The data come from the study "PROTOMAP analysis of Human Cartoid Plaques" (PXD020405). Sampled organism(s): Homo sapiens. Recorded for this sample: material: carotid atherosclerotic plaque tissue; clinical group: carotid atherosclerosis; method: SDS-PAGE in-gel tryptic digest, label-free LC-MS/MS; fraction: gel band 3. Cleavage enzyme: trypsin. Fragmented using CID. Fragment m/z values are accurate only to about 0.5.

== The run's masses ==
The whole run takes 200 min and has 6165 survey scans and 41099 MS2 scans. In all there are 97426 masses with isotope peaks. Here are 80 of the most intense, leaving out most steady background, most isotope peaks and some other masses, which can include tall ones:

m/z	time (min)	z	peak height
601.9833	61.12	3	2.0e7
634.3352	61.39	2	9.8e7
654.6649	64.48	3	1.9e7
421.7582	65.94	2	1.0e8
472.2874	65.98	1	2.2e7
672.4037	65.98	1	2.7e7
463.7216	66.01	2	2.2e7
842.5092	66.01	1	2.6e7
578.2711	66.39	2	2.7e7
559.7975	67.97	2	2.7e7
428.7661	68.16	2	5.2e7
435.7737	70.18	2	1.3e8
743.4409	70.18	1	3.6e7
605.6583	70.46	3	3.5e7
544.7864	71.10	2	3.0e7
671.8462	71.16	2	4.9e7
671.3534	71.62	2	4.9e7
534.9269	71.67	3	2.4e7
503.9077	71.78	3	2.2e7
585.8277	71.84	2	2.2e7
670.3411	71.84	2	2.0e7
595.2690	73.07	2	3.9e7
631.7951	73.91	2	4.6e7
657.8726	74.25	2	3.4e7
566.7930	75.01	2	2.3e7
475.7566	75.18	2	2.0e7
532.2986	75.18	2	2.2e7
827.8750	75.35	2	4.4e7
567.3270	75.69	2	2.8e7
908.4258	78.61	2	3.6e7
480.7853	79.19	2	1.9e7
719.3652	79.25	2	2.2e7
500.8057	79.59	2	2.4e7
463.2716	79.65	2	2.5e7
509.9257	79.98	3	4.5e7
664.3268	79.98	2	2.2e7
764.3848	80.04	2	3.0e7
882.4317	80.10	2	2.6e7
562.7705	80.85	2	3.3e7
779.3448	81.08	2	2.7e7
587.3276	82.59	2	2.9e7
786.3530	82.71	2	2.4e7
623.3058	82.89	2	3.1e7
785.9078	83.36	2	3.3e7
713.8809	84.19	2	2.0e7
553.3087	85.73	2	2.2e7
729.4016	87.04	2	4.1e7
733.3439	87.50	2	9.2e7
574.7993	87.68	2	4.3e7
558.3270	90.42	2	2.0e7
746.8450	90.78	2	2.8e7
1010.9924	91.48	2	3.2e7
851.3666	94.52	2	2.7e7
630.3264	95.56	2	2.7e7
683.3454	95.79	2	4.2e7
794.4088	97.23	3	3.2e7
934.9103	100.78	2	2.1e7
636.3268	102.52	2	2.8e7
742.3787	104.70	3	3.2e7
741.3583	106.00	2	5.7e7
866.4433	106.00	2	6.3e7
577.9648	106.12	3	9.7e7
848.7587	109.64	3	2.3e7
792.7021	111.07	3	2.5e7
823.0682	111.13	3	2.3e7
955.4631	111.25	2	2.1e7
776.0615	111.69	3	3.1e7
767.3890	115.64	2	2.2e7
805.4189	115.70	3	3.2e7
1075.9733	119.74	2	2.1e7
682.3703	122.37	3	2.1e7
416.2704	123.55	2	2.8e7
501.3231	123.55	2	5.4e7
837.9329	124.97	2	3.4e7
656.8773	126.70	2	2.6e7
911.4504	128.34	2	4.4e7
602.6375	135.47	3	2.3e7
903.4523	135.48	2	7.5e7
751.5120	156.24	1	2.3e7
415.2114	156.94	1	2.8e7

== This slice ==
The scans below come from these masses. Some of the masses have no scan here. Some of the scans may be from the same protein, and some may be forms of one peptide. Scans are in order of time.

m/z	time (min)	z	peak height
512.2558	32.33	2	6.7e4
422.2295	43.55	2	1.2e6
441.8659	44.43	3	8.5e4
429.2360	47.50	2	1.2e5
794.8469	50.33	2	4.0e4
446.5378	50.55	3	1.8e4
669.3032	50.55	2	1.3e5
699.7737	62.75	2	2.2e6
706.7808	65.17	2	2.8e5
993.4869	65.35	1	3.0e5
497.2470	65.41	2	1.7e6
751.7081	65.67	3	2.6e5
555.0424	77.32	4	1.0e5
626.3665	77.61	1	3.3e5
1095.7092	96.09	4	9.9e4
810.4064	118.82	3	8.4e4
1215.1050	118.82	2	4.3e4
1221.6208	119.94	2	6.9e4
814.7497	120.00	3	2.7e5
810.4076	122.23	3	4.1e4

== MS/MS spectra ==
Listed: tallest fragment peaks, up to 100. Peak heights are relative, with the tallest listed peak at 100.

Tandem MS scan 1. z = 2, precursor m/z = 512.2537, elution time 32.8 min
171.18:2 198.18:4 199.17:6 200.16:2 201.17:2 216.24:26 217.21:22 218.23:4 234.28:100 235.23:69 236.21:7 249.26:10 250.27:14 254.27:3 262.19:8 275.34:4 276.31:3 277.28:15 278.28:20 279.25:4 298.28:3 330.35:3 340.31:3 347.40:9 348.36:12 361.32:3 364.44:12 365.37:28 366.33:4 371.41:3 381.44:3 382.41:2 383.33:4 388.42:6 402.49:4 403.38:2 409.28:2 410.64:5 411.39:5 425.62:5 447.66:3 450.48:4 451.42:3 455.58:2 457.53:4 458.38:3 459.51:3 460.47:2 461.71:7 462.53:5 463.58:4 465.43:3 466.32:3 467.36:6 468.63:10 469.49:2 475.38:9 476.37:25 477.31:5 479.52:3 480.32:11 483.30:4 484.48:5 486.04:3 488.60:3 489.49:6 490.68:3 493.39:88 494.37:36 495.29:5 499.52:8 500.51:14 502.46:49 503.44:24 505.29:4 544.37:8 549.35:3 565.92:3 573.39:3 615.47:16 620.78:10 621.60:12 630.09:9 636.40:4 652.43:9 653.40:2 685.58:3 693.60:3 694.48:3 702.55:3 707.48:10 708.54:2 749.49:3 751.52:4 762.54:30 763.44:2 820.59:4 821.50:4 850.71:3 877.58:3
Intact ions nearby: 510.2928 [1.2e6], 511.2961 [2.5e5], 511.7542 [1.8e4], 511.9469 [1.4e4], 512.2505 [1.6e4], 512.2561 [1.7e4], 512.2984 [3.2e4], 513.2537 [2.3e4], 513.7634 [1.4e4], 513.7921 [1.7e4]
Interpretation: SC[Propionamide]M[Oxidation]AGVLGAK [0.90]
From: Fibulin-2 (FBLN2, P98095)
Peaks accounted for: 275.34 y3, 388.42 y4, 544.37 y6, 615.47 y7, 762.54 y8, 262.19 b2, 409.28 b3, 480.32 b4, 636.40 b6, 749.49 b7, 877.58 b9, 234.28 a2, 763.44 y8 isotope

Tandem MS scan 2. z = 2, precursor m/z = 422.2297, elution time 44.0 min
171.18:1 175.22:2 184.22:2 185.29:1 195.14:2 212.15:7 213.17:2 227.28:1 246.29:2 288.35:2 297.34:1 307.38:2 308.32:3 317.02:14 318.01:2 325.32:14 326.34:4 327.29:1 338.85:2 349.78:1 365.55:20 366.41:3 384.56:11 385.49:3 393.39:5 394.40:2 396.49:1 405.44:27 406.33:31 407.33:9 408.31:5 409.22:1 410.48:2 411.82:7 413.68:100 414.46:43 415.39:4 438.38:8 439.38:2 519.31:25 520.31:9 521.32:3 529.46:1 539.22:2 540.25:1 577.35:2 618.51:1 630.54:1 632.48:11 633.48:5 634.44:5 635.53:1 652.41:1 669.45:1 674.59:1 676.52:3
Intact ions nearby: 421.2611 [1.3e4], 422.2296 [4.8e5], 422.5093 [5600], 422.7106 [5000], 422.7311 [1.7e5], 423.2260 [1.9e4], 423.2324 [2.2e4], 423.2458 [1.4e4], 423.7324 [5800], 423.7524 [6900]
Interpretation: NPLIC[Carbamidomethyl]AR [0.99]
From: Fibulin-2 (FBLN2, P98095)
Peaks accounted for: 175.22 y1, 246.29 y2, 406.33 y3, 519.31 y4, 632.48 y5, 317.02 y5(2+), 365.55 y6(2+), 212.15 b2, 325.32 b3, 438.38 b4, 308.32 b3-17, 413.68 p-18(2+), 407.33 y3 isotope, 439.38 b4 isotope, 520.31 y4 isotope, 633.48 y5 isotope

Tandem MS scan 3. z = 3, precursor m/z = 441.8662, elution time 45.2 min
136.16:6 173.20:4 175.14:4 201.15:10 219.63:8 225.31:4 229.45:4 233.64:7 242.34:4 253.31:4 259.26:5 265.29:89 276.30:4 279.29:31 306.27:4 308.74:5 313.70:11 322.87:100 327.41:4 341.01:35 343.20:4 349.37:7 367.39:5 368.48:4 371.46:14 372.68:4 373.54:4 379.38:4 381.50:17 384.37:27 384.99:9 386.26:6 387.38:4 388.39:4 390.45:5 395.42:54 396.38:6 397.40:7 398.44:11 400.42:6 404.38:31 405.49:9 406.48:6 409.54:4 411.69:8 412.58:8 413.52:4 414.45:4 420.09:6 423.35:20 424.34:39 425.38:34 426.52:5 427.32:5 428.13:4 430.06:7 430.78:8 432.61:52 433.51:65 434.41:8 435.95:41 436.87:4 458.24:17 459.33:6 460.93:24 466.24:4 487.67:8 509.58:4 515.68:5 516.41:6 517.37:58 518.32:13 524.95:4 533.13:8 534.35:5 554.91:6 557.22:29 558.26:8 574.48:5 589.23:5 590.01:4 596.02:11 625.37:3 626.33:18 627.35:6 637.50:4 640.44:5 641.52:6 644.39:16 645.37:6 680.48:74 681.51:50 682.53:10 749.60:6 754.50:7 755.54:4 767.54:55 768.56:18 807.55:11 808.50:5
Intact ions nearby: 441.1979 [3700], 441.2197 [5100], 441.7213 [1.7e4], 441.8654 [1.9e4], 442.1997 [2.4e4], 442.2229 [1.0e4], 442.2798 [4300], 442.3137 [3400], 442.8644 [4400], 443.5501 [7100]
Interpretation: HC[Carbamidomethyl]C[Carbamidomethyl]VSYLQEK [0.99]
From: Fibulin-2 (FBLN2, P98095)
Peaks accounted for: 276.30 y2, 517.37 y4, 680.48 y5, 341.01 y5(2+), 767.54 y6, 384.37 y6(2+), 458.24 b3, 557.22 b4, 279.29 b4(2+), 644.39 b5, 322.87 b5(2+), 460.93 b7(2+), 386.26 y3-18, 626.33 b5-18, 313.70 b5-18(2+), 395.42 b6-18(2+), 404.38 y3 or b6(2+), 435.95 p-18(3+), 136.16 Imm-Y, 459.33 b3 isotope, 518.32 y4 isotope, 558.26 b4 isotope, 627.35 b5-18 isotope, 645.37 b5 isotope, 768.56 y6 isotope

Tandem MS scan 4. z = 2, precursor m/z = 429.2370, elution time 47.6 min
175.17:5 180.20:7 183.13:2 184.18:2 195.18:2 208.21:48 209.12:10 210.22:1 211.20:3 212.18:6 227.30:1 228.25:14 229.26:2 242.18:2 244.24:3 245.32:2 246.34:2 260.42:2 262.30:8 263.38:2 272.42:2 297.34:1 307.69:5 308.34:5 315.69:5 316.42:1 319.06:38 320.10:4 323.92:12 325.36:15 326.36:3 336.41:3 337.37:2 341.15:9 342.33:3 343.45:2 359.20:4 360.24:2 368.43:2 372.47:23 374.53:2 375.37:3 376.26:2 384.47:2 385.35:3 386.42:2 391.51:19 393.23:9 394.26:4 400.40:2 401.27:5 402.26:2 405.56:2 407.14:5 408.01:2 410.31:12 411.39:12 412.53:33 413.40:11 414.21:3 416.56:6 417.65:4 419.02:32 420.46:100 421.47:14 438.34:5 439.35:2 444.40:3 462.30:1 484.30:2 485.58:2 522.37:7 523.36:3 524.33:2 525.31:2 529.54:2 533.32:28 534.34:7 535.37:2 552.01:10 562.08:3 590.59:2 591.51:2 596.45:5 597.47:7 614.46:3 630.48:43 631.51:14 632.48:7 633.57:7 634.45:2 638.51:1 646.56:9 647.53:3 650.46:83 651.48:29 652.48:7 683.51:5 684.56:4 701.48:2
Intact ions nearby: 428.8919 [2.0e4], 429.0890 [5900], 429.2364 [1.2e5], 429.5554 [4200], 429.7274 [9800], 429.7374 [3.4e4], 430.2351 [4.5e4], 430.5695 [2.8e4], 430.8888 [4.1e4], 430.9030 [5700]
Against scan 2, this peptide measures about 14.01 Da heavier. The peaks in common include that scan's b2, b3, b4, y1 and y2. Moved by the same mass, divided by the ion's charge: scan 2's y4 to 533.32, y5 to 646.56, y5(2+) to 323.92, y6(2+) to 372.47.
Interpretation: NPLIC[Propionamide]AR [0.90]
From: Fibulin-2 (FBLN2, P98095)
Peaks accounted for: 175.17 y1, 246.34 y2, 533.32 y4, 646.56 y5, 323.92 y5(2+), 372.47 y6(2+), 212.18 b2, 325.36 b3, 438.34 b4, 683.51 b6, 228.25 y2-18, 308.34 b3-17, 439.35 b4 isotope, 534.34 y4 isotope, 647.53 y5 isotope

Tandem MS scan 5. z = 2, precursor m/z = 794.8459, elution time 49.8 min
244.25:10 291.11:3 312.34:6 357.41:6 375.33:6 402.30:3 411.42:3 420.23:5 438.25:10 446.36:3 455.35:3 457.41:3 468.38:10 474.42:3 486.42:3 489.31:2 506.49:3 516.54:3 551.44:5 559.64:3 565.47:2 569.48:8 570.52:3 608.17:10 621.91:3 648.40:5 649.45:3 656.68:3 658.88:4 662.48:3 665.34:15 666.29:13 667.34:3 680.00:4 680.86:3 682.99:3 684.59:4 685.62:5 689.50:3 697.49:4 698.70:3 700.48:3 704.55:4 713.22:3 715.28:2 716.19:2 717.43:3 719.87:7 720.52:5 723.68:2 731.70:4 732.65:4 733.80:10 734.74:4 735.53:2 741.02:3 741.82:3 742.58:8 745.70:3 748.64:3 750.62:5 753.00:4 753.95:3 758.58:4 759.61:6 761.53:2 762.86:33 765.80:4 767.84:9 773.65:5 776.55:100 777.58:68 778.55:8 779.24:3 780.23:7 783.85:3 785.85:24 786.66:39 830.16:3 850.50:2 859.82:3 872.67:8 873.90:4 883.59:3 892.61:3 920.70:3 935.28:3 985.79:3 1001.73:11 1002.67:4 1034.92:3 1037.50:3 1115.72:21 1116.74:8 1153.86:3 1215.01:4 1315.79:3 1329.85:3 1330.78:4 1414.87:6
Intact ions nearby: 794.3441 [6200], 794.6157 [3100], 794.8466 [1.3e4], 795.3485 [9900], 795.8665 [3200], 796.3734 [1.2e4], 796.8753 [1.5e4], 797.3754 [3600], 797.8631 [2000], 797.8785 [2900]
Interpretation: C[Carbamidomethyl]VDVNEC[Carbamidomethyl]E[Methyl]TGVHR [0.60]; alternatively C[Carbamidomethyl]VDVNE[Methyl]C[Carbamidomethyl]ETGVHR [0.25]
The peaks do not settle the modification site.
From: Fibulin-2 (FBLN2, P98095)
Fragments explained for the leading candidate: 312.34 y2, 411.42 y3, 468.38 y4, 569.48 y5, 872.67 y7, 1001.73 y8, 1115.72 y9, 608.17 y10(2+), 1329.85 y11, 665.34 y11(2+), 375.33 b3, 474.42 b4, 717.43 b6, 1414.87 b12, 551.44 y5-18, 700.48 b6-17, 446.36 a4, 785.85 p-18(2+), 1116.74 y9 isotope

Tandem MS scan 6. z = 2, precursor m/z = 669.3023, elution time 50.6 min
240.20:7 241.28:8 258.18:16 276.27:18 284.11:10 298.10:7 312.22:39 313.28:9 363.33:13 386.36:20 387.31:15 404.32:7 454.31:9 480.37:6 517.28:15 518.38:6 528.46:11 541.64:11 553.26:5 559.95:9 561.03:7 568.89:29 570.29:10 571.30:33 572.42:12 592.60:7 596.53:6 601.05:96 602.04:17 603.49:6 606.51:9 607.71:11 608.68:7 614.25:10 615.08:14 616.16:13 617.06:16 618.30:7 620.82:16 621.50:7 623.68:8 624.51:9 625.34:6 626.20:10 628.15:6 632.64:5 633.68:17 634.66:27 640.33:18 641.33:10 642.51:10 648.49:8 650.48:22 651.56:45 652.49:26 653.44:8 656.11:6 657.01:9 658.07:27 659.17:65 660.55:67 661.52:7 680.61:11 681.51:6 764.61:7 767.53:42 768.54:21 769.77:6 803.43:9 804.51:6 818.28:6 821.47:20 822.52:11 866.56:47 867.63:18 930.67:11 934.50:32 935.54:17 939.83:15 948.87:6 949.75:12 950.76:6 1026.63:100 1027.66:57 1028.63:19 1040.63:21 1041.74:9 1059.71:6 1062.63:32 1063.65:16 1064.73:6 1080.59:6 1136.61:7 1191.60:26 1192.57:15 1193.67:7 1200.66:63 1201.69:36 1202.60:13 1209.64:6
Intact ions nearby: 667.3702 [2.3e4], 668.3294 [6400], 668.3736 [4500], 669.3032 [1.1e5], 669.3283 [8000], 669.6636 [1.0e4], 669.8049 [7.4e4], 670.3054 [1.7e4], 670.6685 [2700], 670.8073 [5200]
Against scan 3, the neutral mass is about 14.01 Da heavier. Recurring here: that scan's y2, y4, y5 and y6. Shifted by that mass: scan 3's b4 to 571.30.
Interpretation: HC[Propionamide]C[Carbamidomethyl]VSYLQEK [0.90]
From: Fibulin-2 (FBLN2, P98095)
Peaks accounted for: 276.27 y2, 404.32 y3, 517.28 y4, 680.61 y5, 767.53 y6, 866.56 y7, 1026.63 y8, 1200.66 y9, 601.05 y9(2+), 312.22 b2, 571.30 b4, 821.47 b6, 934.50 b7, 1062.63 b8, 1191.60 b9, 454.31 b3-18, 553.26 b4-18, 640.33 b5-18, 803.43 b6-18, 660.55 p-18(2+), 518.38 y4 isotope, 572.42 b4 isotope, 641.33 b5-18 isotope, 768.54 y6 isotope, 804.51 b6-18 isotope, 822.52 b6 isotope, 867.63 y7 isotope, 935.54 b7 isotope, 1027.66 y8 isotope, 1063.65 b8 isotope, 1192.57 b9 isotope, 1201.69 y9 isotope

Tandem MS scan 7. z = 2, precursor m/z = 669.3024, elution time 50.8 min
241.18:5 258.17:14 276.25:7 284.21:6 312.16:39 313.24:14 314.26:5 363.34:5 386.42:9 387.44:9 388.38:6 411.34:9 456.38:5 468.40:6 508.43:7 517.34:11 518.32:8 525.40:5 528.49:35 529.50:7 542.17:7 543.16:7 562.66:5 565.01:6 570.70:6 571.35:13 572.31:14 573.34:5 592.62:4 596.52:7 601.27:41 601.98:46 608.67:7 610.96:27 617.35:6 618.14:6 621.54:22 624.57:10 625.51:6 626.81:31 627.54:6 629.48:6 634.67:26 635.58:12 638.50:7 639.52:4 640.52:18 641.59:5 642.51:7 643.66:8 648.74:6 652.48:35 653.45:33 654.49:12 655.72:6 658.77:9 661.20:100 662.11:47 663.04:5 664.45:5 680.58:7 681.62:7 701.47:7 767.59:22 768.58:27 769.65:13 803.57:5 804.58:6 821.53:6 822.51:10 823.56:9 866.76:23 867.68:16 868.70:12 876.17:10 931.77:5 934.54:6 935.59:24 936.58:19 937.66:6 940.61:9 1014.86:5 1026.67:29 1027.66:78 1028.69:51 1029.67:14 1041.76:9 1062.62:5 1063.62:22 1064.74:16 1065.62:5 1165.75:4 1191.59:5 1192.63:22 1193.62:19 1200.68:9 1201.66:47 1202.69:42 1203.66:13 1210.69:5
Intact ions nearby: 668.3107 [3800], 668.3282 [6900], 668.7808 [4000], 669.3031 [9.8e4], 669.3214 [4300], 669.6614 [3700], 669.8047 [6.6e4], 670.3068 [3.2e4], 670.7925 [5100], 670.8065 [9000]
Same precursor as scan 6 and at about the same time. Recurring here: scan 6's y2, y4, y5, y6, y7, y8, y9 and y9(2+).
Interpretation: HC[Propionamide]C[Carbamidomethyl]VSYLQEK [0.90]
From: Fibulin-2 (FBLN2, P98095)
Peaks accounted for: 276.25 y2, 517.34 y4, 680.58 y5, 767.59 y6, 866.76 y7, 1026.67 y8, 1200.68 y9, 601.27 y9(2+), 312.16 b2, 571.35 b4, 821.53 b6, 411.34 b6(2+), 934.54 b7, 1062.62 b8, 1191.59 b9, 386.42 y3-18, 640.52 b5-18, 803.57 b6-18, 284.21 a2, 641.59 b5-18 isotope, 867.68 y7 isotope

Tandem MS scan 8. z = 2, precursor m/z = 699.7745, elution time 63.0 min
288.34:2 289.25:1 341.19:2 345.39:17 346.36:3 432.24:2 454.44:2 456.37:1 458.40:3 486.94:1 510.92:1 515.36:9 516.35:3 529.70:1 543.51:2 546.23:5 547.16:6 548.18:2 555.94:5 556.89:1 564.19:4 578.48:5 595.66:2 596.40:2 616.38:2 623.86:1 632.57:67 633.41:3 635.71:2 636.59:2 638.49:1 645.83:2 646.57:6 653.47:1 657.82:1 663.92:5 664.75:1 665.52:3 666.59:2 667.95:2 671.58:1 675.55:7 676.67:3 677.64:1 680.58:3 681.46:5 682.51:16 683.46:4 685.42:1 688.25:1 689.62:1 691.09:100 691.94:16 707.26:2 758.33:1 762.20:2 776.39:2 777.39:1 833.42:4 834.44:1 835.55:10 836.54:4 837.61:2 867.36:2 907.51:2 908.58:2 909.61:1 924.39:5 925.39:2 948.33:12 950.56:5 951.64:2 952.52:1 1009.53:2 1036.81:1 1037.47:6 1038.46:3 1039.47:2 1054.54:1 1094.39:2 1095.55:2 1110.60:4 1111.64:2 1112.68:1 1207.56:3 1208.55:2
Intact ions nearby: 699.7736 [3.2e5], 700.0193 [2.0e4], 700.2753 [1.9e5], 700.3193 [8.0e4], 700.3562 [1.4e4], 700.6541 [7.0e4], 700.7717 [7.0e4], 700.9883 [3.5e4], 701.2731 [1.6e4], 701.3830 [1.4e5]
Interpretation: QC[Carbamidomethyl]C[Carbamidomethyl]DC[Carbamidomethyl]C[Carbamidomethyl]GLGLR [0.99]
From: Fibulin-2 (FBLN2, P98095)
Peaks accounted for: 288.34 y2, 345.39 y3, 458.40 y4, 515.36 y5, 675.55 y6, 835.55 y7, 950.56 y8, 1110.60 y9, 555.94 y9(2+), 564.19 b4, 546.23 b4-18, 547.16 b4-17, 867.36 b6-17, 924.39 b7-17, 1037.47 b8-17, 1094.39 b9-17, 1207.56 b10-17, 691.09 p-18(2+), 516.35 y5 isotope, 548.18 b4-17 isotope, 676.67 y6 isotope, 836.54 y7 isotope, 925.39 b7-17 isotope, 951.64 y8 isotope, 1038.46 b8-17 isotope, 1095.55 b9-17 isotope, 1111.64 y9 isotope, 1208.55 b10-17 isotope

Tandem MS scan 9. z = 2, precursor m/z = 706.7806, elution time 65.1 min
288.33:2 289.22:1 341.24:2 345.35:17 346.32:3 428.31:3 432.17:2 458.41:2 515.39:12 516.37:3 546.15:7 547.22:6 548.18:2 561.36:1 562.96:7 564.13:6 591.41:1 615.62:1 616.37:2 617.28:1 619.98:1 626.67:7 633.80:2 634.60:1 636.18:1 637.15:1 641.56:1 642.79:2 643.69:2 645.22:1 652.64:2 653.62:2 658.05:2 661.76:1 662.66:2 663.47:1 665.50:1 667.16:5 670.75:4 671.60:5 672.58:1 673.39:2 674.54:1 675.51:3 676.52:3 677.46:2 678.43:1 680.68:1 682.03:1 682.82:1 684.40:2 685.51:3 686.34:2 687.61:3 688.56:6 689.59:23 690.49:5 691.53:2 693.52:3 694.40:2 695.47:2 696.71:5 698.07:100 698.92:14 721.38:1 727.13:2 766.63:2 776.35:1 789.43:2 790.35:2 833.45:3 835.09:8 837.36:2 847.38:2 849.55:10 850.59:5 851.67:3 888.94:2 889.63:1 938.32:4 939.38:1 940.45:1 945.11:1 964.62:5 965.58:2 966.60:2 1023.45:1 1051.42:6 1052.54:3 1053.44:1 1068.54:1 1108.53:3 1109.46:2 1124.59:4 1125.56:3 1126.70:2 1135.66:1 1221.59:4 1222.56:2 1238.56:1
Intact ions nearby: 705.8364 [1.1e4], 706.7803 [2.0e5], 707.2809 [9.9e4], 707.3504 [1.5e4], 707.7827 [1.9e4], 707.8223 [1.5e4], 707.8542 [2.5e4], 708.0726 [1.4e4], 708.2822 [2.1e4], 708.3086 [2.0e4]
Relative to scan 8, this peptide measures about 14.01 Da heavier. The peaks in common include that scan's y3, y4 and y5. Shifted by that mass, divided by the ion's charge: scan 8's y6 to 689.59, y7 to 849.55, y8 to 964.62, y9 to 1124.59, y9(2+) to 562.96.
Interpretation: QC[Carbamidomethyl]C[Carbamidomethyl]DC[Carbamidomethyl]C[Propionamide]GLGLR [0.90]
From: Fibulin-2 (FBLN2, P98095)
Peaks accounted for: 345.35 y3, 458.41 y4, 515.39 y5, 689.59 y6, 849.55 y7, 964.62 y8, 1124.59 y9, 562.96 y9(2+), 546.15 b4-18, 938.32 b7-17, 1051.42 b8-17, 1108.53 b9-17, 1221.59 b10-17, 698.07 p-18(2+), 516.37 y5 isotope, 690.49 y6 isotope, 850.59 y7 isotope, 939.38 b7-17 isotope, 965.58 y8 isotope, 1052.54 b8-17 isotope, 1109.46 b9-17 isotope, 1222.56 b10-17 isotope

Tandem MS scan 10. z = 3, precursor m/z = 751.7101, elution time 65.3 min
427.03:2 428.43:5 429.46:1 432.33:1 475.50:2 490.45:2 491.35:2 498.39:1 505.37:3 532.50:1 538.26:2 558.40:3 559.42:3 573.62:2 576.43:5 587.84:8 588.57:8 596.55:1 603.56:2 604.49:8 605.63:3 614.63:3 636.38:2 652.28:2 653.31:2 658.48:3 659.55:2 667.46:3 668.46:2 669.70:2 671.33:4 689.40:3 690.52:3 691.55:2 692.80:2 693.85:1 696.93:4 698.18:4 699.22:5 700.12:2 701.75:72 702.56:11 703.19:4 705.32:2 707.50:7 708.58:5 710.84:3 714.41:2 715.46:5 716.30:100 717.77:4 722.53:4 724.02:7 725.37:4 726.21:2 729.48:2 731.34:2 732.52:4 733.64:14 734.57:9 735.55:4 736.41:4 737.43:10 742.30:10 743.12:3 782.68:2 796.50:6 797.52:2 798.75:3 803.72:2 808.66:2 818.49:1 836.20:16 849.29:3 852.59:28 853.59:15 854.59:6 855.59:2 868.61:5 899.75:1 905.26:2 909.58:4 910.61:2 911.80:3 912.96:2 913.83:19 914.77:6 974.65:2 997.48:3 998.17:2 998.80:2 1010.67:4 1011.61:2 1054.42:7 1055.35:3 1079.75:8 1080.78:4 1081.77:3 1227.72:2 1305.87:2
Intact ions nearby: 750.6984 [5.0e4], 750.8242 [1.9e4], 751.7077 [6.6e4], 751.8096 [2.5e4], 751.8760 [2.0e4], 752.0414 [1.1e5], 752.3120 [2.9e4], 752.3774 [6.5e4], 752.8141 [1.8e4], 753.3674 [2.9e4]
Interpretation: TC[Carbamidomethyl]R[Methyl]PEGHPPQPEAPQEPALK [0.70]; alternatively TC[Carbamidomethyl]RPE[Methyl]GHPPQPEAPQEPALK [0.15]
The peaks do not settle the modification site.
From: Fibulin-2 (FBLN2, P98095)
Fragments explained for the leading candidate: 428.43 y4, 853.59 y8, 1079.75 y10, 604.49 y11(2+), 701.75 y13(2+), 658.48 b5, 715.46 b6, 852.59 b7, 587.84 b10(2+), 913.83 b16(2+), 667.46 y6-18, 429.46 y4 isotope, 659.55 b5 isotope, 854.59 y8 isotope, 1080.78 y10 isotope

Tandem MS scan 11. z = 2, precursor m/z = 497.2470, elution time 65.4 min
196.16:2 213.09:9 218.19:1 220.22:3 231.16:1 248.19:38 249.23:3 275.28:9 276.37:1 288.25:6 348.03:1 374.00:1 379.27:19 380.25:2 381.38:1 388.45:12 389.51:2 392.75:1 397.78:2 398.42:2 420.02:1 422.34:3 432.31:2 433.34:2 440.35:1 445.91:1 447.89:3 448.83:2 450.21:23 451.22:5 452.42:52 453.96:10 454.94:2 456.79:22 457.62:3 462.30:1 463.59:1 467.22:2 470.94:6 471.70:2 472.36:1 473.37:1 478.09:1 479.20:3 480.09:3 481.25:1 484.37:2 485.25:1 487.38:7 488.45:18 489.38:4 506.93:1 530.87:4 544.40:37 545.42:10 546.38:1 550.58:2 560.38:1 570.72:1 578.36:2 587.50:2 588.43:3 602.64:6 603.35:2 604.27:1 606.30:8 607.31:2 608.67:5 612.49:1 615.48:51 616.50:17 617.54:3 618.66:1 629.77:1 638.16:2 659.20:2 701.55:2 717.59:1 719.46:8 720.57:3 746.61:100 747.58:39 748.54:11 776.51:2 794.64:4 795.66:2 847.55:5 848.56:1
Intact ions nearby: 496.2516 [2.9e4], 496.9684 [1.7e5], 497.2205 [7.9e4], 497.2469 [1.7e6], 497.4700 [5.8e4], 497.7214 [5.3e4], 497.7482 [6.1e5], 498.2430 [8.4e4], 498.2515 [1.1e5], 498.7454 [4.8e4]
Against scan 1, this peptide measures about 30.01 Da lighter. Shared peaks include scan 1's y3, y4, y6 and y7. Moved by the same mass: scan 1's b3 to 379.27, b4 to 450.21, b6 to 606.30, b7 to 719.46, b9 to 847.55.
Interpretation: SC[Carbamidomethyl]MAGVLGAK [0.99]
From: Fibulin-2 (FBLN2, P98095)
Peaks accounted for: 275.28 y3, 388.45 y4, 487.38 y5, 544.40 y6, 615.48 y7, 746.61 y8, 453.96 y9(2+), 248.19 b2, 379.27 b3, 450.21 b4, 606.30 b6, 719.46 b7, 847.55 b9, 588.43 b6-18, 220.22 a2, 422.34 a4, 488.45 p-18(2+), 380.25 b3 isotope, 389.51 y4 isotope, 451.22 b4 isotope, 545.42 y6 isotope, 607.31 b6 isotope, 616.50 y7 isotope, 720.57 b7 isotope, 747.58 y8 isotope, 848.56 b9 isotope

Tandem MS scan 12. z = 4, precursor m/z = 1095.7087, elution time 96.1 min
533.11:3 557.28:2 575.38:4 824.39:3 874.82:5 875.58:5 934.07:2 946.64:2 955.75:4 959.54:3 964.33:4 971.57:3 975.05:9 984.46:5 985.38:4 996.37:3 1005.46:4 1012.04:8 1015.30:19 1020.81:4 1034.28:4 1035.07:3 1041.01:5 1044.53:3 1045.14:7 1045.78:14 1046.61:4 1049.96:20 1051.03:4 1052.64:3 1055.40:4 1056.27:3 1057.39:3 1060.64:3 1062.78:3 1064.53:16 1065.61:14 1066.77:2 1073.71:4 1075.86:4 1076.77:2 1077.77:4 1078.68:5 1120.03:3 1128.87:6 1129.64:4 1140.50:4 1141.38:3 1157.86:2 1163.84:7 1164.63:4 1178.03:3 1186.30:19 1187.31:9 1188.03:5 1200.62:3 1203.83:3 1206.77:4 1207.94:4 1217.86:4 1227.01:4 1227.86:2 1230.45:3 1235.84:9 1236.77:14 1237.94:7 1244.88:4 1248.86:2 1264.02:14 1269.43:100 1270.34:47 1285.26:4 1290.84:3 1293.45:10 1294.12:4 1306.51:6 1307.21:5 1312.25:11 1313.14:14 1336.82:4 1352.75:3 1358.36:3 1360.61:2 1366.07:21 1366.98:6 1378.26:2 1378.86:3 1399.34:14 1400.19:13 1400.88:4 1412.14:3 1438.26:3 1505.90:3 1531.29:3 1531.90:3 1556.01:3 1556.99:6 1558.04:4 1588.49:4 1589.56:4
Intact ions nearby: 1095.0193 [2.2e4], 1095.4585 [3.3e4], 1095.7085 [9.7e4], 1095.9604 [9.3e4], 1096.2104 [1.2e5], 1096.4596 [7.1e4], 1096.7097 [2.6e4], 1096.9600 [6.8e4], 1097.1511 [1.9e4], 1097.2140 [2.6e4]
Interpretation: ALTC[Carbamidomethyl]EPGYALKDGEC[Carbamidomethyl]EDVDEC[Carbamidomethyl]AM[Oxidation]GTHTC[Carbamidomethyl]QPGFLC[Carbamidomethyl]QN[Deamidated]TK [0.55]; alternatively ALTC[Carbamidomethyl]EPGYALKDGEC[Carbamidomethyl]EDVDEC[Carbamidomethyl]AM[Oxidation]GTHTC[Carbamidomethyl]QPGFLC[Carbamidomethyl]Q[Deamidated]NTK [0.20]; alternatively ALTC[Carbamidomethyl]EPGYALKDGEC[Carbamidomethyl]EDVDEC[Carbamidomethyl]AM[Oxidation]GTHTC[Carbamidomethyl]Q[Deamidated]PGFLC[Carbamidomethyl]QNTK [0.10]; alternatively ALTC[Carbamidomethyl]EPGYALKDGEC[Carbamidomethyl]EDVDEC[Carbamidomethyl]AMGTHTC[Carbamidomethyl]Q[Deamidated]P[Oxidation]GFLC[Carbamidomethyl]QNTK [0.05]
The peaks do not settle the modification site.
From: Fibulin-2 (FBLN2, P98095)
Fragments explained for the leading candidate: 1064.53 y18(2+), 1186.30 y20(2+), 1235.84 y21(2+), 1293.45 y22(2+), 1269.43 y33(3+), 1312.25 y34(3+), 1399.34 y36(3+), 575.38 b5, 1015.30 y26-18(3+)

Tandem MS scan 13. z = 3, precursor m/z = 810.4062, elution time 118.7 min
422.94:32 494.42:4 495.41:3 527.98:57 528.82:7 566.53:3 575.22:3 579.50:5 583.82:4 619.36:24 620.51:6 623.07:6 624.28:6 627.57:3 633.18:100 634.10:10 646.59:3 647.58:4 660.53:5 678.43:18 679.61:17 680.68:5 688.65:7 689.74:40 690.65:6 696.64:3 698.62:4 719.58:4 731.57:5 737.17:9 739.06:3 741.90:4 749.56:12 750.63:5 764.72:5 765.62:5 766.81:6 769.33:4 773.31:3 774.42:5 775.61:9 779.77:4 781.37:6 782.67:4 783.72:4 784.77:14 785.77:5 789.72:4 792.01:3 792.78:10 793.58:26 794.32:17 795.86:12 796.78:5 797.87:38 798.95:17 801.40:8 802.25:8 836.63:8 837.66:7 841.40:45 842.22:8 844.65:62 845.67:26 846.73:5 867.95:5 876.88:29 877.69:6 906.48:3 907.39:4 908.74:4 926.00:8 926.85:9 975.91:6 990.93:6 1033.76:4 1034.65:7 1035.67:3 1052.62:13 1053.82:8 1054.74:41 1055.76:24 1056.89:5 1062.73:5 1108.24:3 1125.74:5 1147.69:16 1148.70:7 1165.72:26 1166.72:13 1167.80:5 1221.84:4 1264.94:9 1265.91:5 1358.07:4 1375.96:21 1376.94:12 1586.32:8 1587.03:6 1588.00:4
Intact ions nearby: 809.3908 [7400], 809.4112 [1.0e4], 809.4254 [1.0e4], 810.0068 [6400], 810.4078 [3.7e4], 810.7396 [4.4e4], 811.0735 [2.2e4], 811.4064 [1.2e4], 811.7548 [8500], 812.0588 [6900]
Interpretation: SEFSQVASN[Deamidated]TIPLPLPQPNTC[Carbamidomethyl]K [0.90]
From: Fibulin-2 (FBLN2, P98095)
Peaks accounted for: 619.36 y5, 844.65 y7, 422.94 y7(2+), 1054.74 y9, 527.98 y9(2+), 1264.94 y11, 633.18 y11(2+), 689.74 y12(2+), 797.87 y14(2+), 841.40 y15(2+), 876.88 y16(2+), 926.00 y17(2+), 1033.76 y19(2+), 579.50 b5, 678.43 b6, 749.56 b7, 836.63 b8, 1052.62 b10, 1165.72 b11, 1375.96 b13, 688.65 b13(2+), 737.17 b14(2+), 793.58 b15(2+), 1034.65 b10-18, 1147.69 b11-18, 784.77 b15-18(2+), 620.51 y5 isotope, 750.63 b7 isotope, 845.67 y7 isotope, 1055.76 y9 isotope, 1166.72 b11 isotope, 1265.91 y11 isotope, 1376.94 b13 isotope

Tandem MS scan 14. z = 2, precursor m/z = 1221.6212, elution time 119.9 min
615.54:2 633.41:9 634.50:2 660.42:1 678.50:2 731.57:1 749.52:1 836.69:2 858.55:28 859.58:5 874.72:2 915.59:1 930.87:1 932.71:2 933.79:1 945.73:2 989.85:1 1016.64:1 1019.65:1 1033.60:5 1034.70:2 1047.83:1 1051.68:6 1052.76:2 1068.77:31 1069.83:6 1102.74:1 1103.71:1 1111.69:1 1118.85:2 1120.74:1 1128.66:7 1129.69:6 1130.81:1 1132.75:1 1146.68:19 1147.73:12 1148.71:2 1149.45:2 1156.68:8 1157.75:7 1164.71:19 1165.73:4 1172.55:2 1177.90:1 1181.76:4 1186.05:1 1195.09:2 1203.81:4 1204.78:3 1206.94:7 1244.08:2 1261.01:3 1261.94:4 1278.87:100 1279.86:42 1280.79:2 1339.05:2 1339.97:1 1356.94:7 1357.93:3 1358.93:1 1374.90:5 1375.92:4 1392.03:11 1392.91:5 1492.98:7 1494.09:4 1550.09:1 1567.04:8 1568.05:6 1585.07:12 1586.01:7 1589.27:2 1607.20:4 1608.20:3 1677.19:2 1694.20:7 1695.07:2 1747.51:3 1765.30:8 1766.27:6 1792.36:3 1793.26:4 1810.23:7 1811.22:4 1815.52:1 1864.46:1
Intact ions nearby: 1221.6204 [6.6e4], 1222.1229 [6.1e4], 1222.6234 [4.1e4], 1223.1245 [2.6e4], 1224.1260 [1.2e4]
Interpretation: SEFSQVASNTIPLPLPQPNTC[Propionamide]K [0.70]
From: Fibulin-2 (FBLN2, P98095), if the peptide is right
Peaks accounted for: 633.41 y5, 858.55 y7, 1068.77 y9, 1181.76 y10, 1278.87 y11, 1392.03 y12, 1492.98 y13, 1607.20 y14, 1694.20 y15, 1765.30 y16, 678.50 b6, 1164.71 b11, 1585.07 b15, 1810.23 b17, 615.54 y5-18, 1261.01 y11-18, 1677.19 y15-17, 1033.60 b10-18, 1146.68 b11-18, 1356.94 b13-18, 1567.04 b15-18, 634.50 y5 isotope, 859.58 y7 isotope, 1069.83 y9 isotope, 1165.73 b11 isotope, 1279.86 y11 isotope, 1392.91 y12 isotope, 1494.09 y13 isotope, 1586.01 b15 isotope, 1608.20 y14 isotope, 1695.07 y15 isotope, 1766.27 y16 isotope, 1811.22 b17 isotope

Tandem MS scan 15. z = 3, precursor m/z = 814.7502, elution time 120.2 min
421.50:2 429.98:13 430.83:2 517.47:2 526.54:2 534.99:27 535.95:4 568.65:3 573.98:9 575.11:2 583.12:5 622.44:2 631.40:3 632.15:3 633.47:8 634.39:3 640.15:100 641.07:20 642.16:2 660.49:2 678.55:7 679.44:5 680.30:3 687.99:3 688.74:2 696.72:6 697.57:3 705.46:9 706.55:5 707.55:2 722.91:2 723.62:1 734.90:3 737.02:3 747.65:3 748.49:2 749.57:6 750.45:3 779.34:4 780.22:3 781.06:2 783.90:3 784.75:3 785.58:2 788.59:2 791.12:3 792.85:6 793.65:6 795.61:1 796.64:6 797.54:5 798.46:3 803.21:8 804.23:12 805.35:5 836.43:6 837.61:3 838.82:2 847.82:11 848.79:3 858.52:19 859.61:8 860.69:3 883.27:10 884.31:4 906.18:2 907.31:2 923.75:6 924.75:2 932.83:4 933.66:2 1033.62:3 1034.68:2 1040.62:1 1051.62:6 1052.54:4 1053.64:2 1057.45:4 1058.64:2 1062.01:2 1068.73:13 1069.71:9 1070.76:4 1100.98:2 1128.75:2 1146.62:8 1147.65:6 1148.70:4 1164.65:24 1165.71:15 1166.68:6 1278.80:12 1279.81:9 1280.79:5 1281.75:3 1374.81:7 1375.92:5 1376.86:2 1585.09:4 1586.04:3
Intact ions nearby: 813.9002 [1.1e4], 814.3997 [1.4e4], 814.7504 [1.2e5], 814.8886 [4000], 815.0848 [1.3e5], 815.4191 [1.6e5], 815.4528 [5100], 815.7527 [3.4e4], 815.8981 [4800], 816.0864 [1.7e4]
Interpretation: SEFSQVASNTIPLPLPQPNTC[Propionamide]K [0.40]
From: Fibulin-2 (FBLN2, P98095), if the peptide is right
Peaks accounted for: 633.47 y5, 858.52 y7, 429.98 y7(2+), 1068.73 y9, 534.99 y9(2+), 1278.80 y11, 640.15 y11(2+), 696.72 y12(2+), 804.23 y14(2+), 847.82 y15(2+), 883.27 y16(2+), 932.83 y17(2+), 678.55 b6, 749.57 b7, 836.43 b8, 1164.65 b11, 1374.81 b13, 1585.09 b15, 1033.62 b10-18, 1146.62 b11-18, 573.98 b11-18(2+), 634.39 y5 isotope, 750.45 b7 isotope, 837.61 b8 isotope, 859.61 y7 isotope, 1034.68 b10-18 isotope, 1069.71 y9 isotope, 1165.71 b11 isotope, 1279.81 y11 isotope, 1375.92 b13 isotope, 1586.04 b15 isotope

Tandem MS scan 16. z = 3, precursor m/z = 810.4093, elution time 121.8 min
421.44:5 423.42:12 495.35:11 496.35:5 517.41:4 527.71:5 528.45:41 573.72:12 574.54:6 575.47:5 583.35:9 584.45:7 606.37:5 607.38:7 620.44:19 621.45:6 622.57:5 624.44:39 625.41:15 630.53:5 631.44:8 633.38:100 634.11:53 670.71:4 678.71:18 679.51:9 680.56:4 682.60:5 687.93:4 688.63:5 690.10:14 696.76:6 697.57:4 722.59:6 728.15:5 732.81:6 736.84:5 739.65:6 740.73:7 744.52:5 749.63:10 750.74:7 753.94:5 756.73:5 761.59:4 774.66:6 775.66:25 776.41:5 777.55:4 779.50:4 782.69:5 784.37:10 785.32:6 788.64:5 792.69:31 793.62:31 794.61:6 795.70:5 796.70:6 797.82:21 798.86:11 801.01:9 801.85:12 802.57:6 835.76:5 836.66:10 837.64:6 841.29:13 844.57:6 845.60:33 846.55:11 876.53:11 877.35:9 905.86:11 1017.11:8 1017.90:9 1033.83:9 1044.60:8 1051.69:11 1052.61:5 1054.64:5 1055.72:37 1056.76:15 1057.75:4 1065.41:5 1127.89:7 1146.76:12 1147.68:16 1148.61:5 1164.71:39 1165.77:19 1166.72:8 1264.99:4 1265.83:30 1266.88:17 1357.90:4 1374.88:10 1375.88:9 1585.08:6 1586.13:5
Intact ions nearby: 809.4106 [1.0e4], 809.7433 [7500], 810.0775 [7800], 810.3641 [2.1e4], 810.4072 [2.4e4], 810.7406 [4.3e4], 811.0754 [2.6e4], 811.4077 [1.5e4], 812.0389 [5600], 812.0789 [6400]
Same precursor as scan 13, but 3 min later. A modification may sit on another residue here, which would move the fragments between the two sites. The peaks in common include scan 13's b8, y9(2+), y11(2+), y12(2+), y14(2+), y15(2+), y16(2+) and y19(2+).
Interpretation: SEFSQVASNTIPLPLPQPN[Deamidated]TC[Carbamidomethyl]K [0.90]; alternatively SEFSQVASNTIPLPLPQ[Deamidated]PNTC[Carbamidomethyl]K [0.05]
The peaks do not settle the modification site.
From: Fibulin-2 (FBLN2, P98095)
Fragments explained for the leading candidate: 620.44 y5, 845.60 y7, 1055.72 y9, 528.45 y9(2+), 1265.83 y11, 633.38 y11(2+), 690.10 y12(2+), 740.73 y13(2+), 797.82 y14(2+), 841.29 y15(2+), 876.53 y16(2+), 1033.83 y19(2+), 749.63 b7, 836.66 b8, 1051.69 b10, 1164.71 b11, 631.44 b12(2+), 1374.88 b13, 1585.08 b15, 905.86 b17(2+), 624.44 y11-18(2+), 1147.68 b11-17, 423.42 y7(2+) or a4, 621.45 y5 isotope, 837.64 b8 isotope, 846.55 y7 isotope, 1052.61 b10 isotope, 1056.76 y9 isotope, 1148.61 b11-17 isotope, 1165.77 b11 isotope, 1266.88 y11 isotope, 1375.88 b13 isotope, 1586.13 b15 isotope

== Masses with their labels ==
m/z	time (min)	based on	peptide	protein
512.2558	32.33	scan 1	SC[Propionamide]M[Oxidation]AGVLGAK	FBLN2
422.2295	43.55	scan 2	NPLIC[Carbamidomethyl]AR	FBLN2
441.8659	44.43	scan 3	HC[Carbamidomethyl]C[Carbamidomethyl]VSYLQEK	FBLN2
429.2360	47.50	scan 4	NPLIC[Propionamide]AR	FBLN2
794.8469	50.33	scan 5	C[Carbamidomethyl]VDVNEC[Carbamidomethyl]E[Methyl]TGVHR (site uncertain)	FBLN2
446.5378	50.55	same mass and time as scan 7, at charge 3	HC[Propionamide]C[Carbamidomethyl]VSYLQEK	FBLN2
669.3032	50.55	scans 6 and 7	HC[Propionamide]C[Carbamidomethyl]VSYLQEK	FBLN2
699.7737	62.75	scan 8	QC[Carbamidomethyl]C[Carbamidomethyl]DC[Carbamidomethyl]C[Carbamidomethyl]GLGLR	FBLN2
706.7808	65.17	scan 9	QC[Carbamidomethyl]C[Carbamidomethyl]DC[Carbamidomethyl]C[Propionamide]GLGLR	FBLN2
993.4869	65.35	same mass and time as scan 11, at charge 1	SC[Carbamidomethyl]MAGVLGAK	FBLN2
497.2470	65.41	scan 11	SC[Carbamidomethyl]MAGVLGAK	FBLN2
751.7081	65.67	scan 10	TC[Carbamidomethyl]R[Methyl]PEGHPPQPEAPQEPALK (site uncertain)	FBLN2
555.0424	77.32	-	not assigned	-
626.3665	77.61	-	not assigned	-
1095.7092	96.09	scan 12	ALTC[Carbamidomethyl]EPGYALKDGEC[Carbamidomethyl]EDVDEC[Carbamidomethyl]AM[Oxidation]GTHTC[Carbamidomethyl]QPGFLC[Carbamidomethyl]QN[Deamidated]TK (site uncertain)	FBLN2
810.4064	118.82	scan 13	SEFSQVASN[Deamidated]TIPLPLPQPNTC[Carbamidomethyl]K	FBLN2
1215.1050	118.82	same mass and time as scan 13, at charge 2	SEFSQVASN[Deamidated]TIPLPLPQPNTC[Carbamidomethyl]K	FBLN2
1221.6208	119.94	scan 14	SEFSQVASNTIPLPLPQPNTC[Propionamide]K (uncertain)	FBLN2, if the peptide is right
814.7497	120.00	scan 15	SEFSQVASNTIPLPLPQPNTC[Propionamide]K (only a guess)	FBLN2, if the peptide is right
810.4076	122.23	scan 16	SEFSQVASNTIPLPLPQPN[Deamidated]TC[Carbamidomethyl]K (site uncertain)	FBLN2

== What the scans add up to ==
- Scans 1, 2, 3, 4, 5, 6, 7, 8, 9, 10, 11, 12, 13 and 16: 8 peptides of Fibulin-2 (FBLN2, P98095). These scans cover residues 478-497, 517-527, 643-684, 748-785, 839-845 and 856-868 of its 1184 residues. Scans 14 and 15 may belong here too.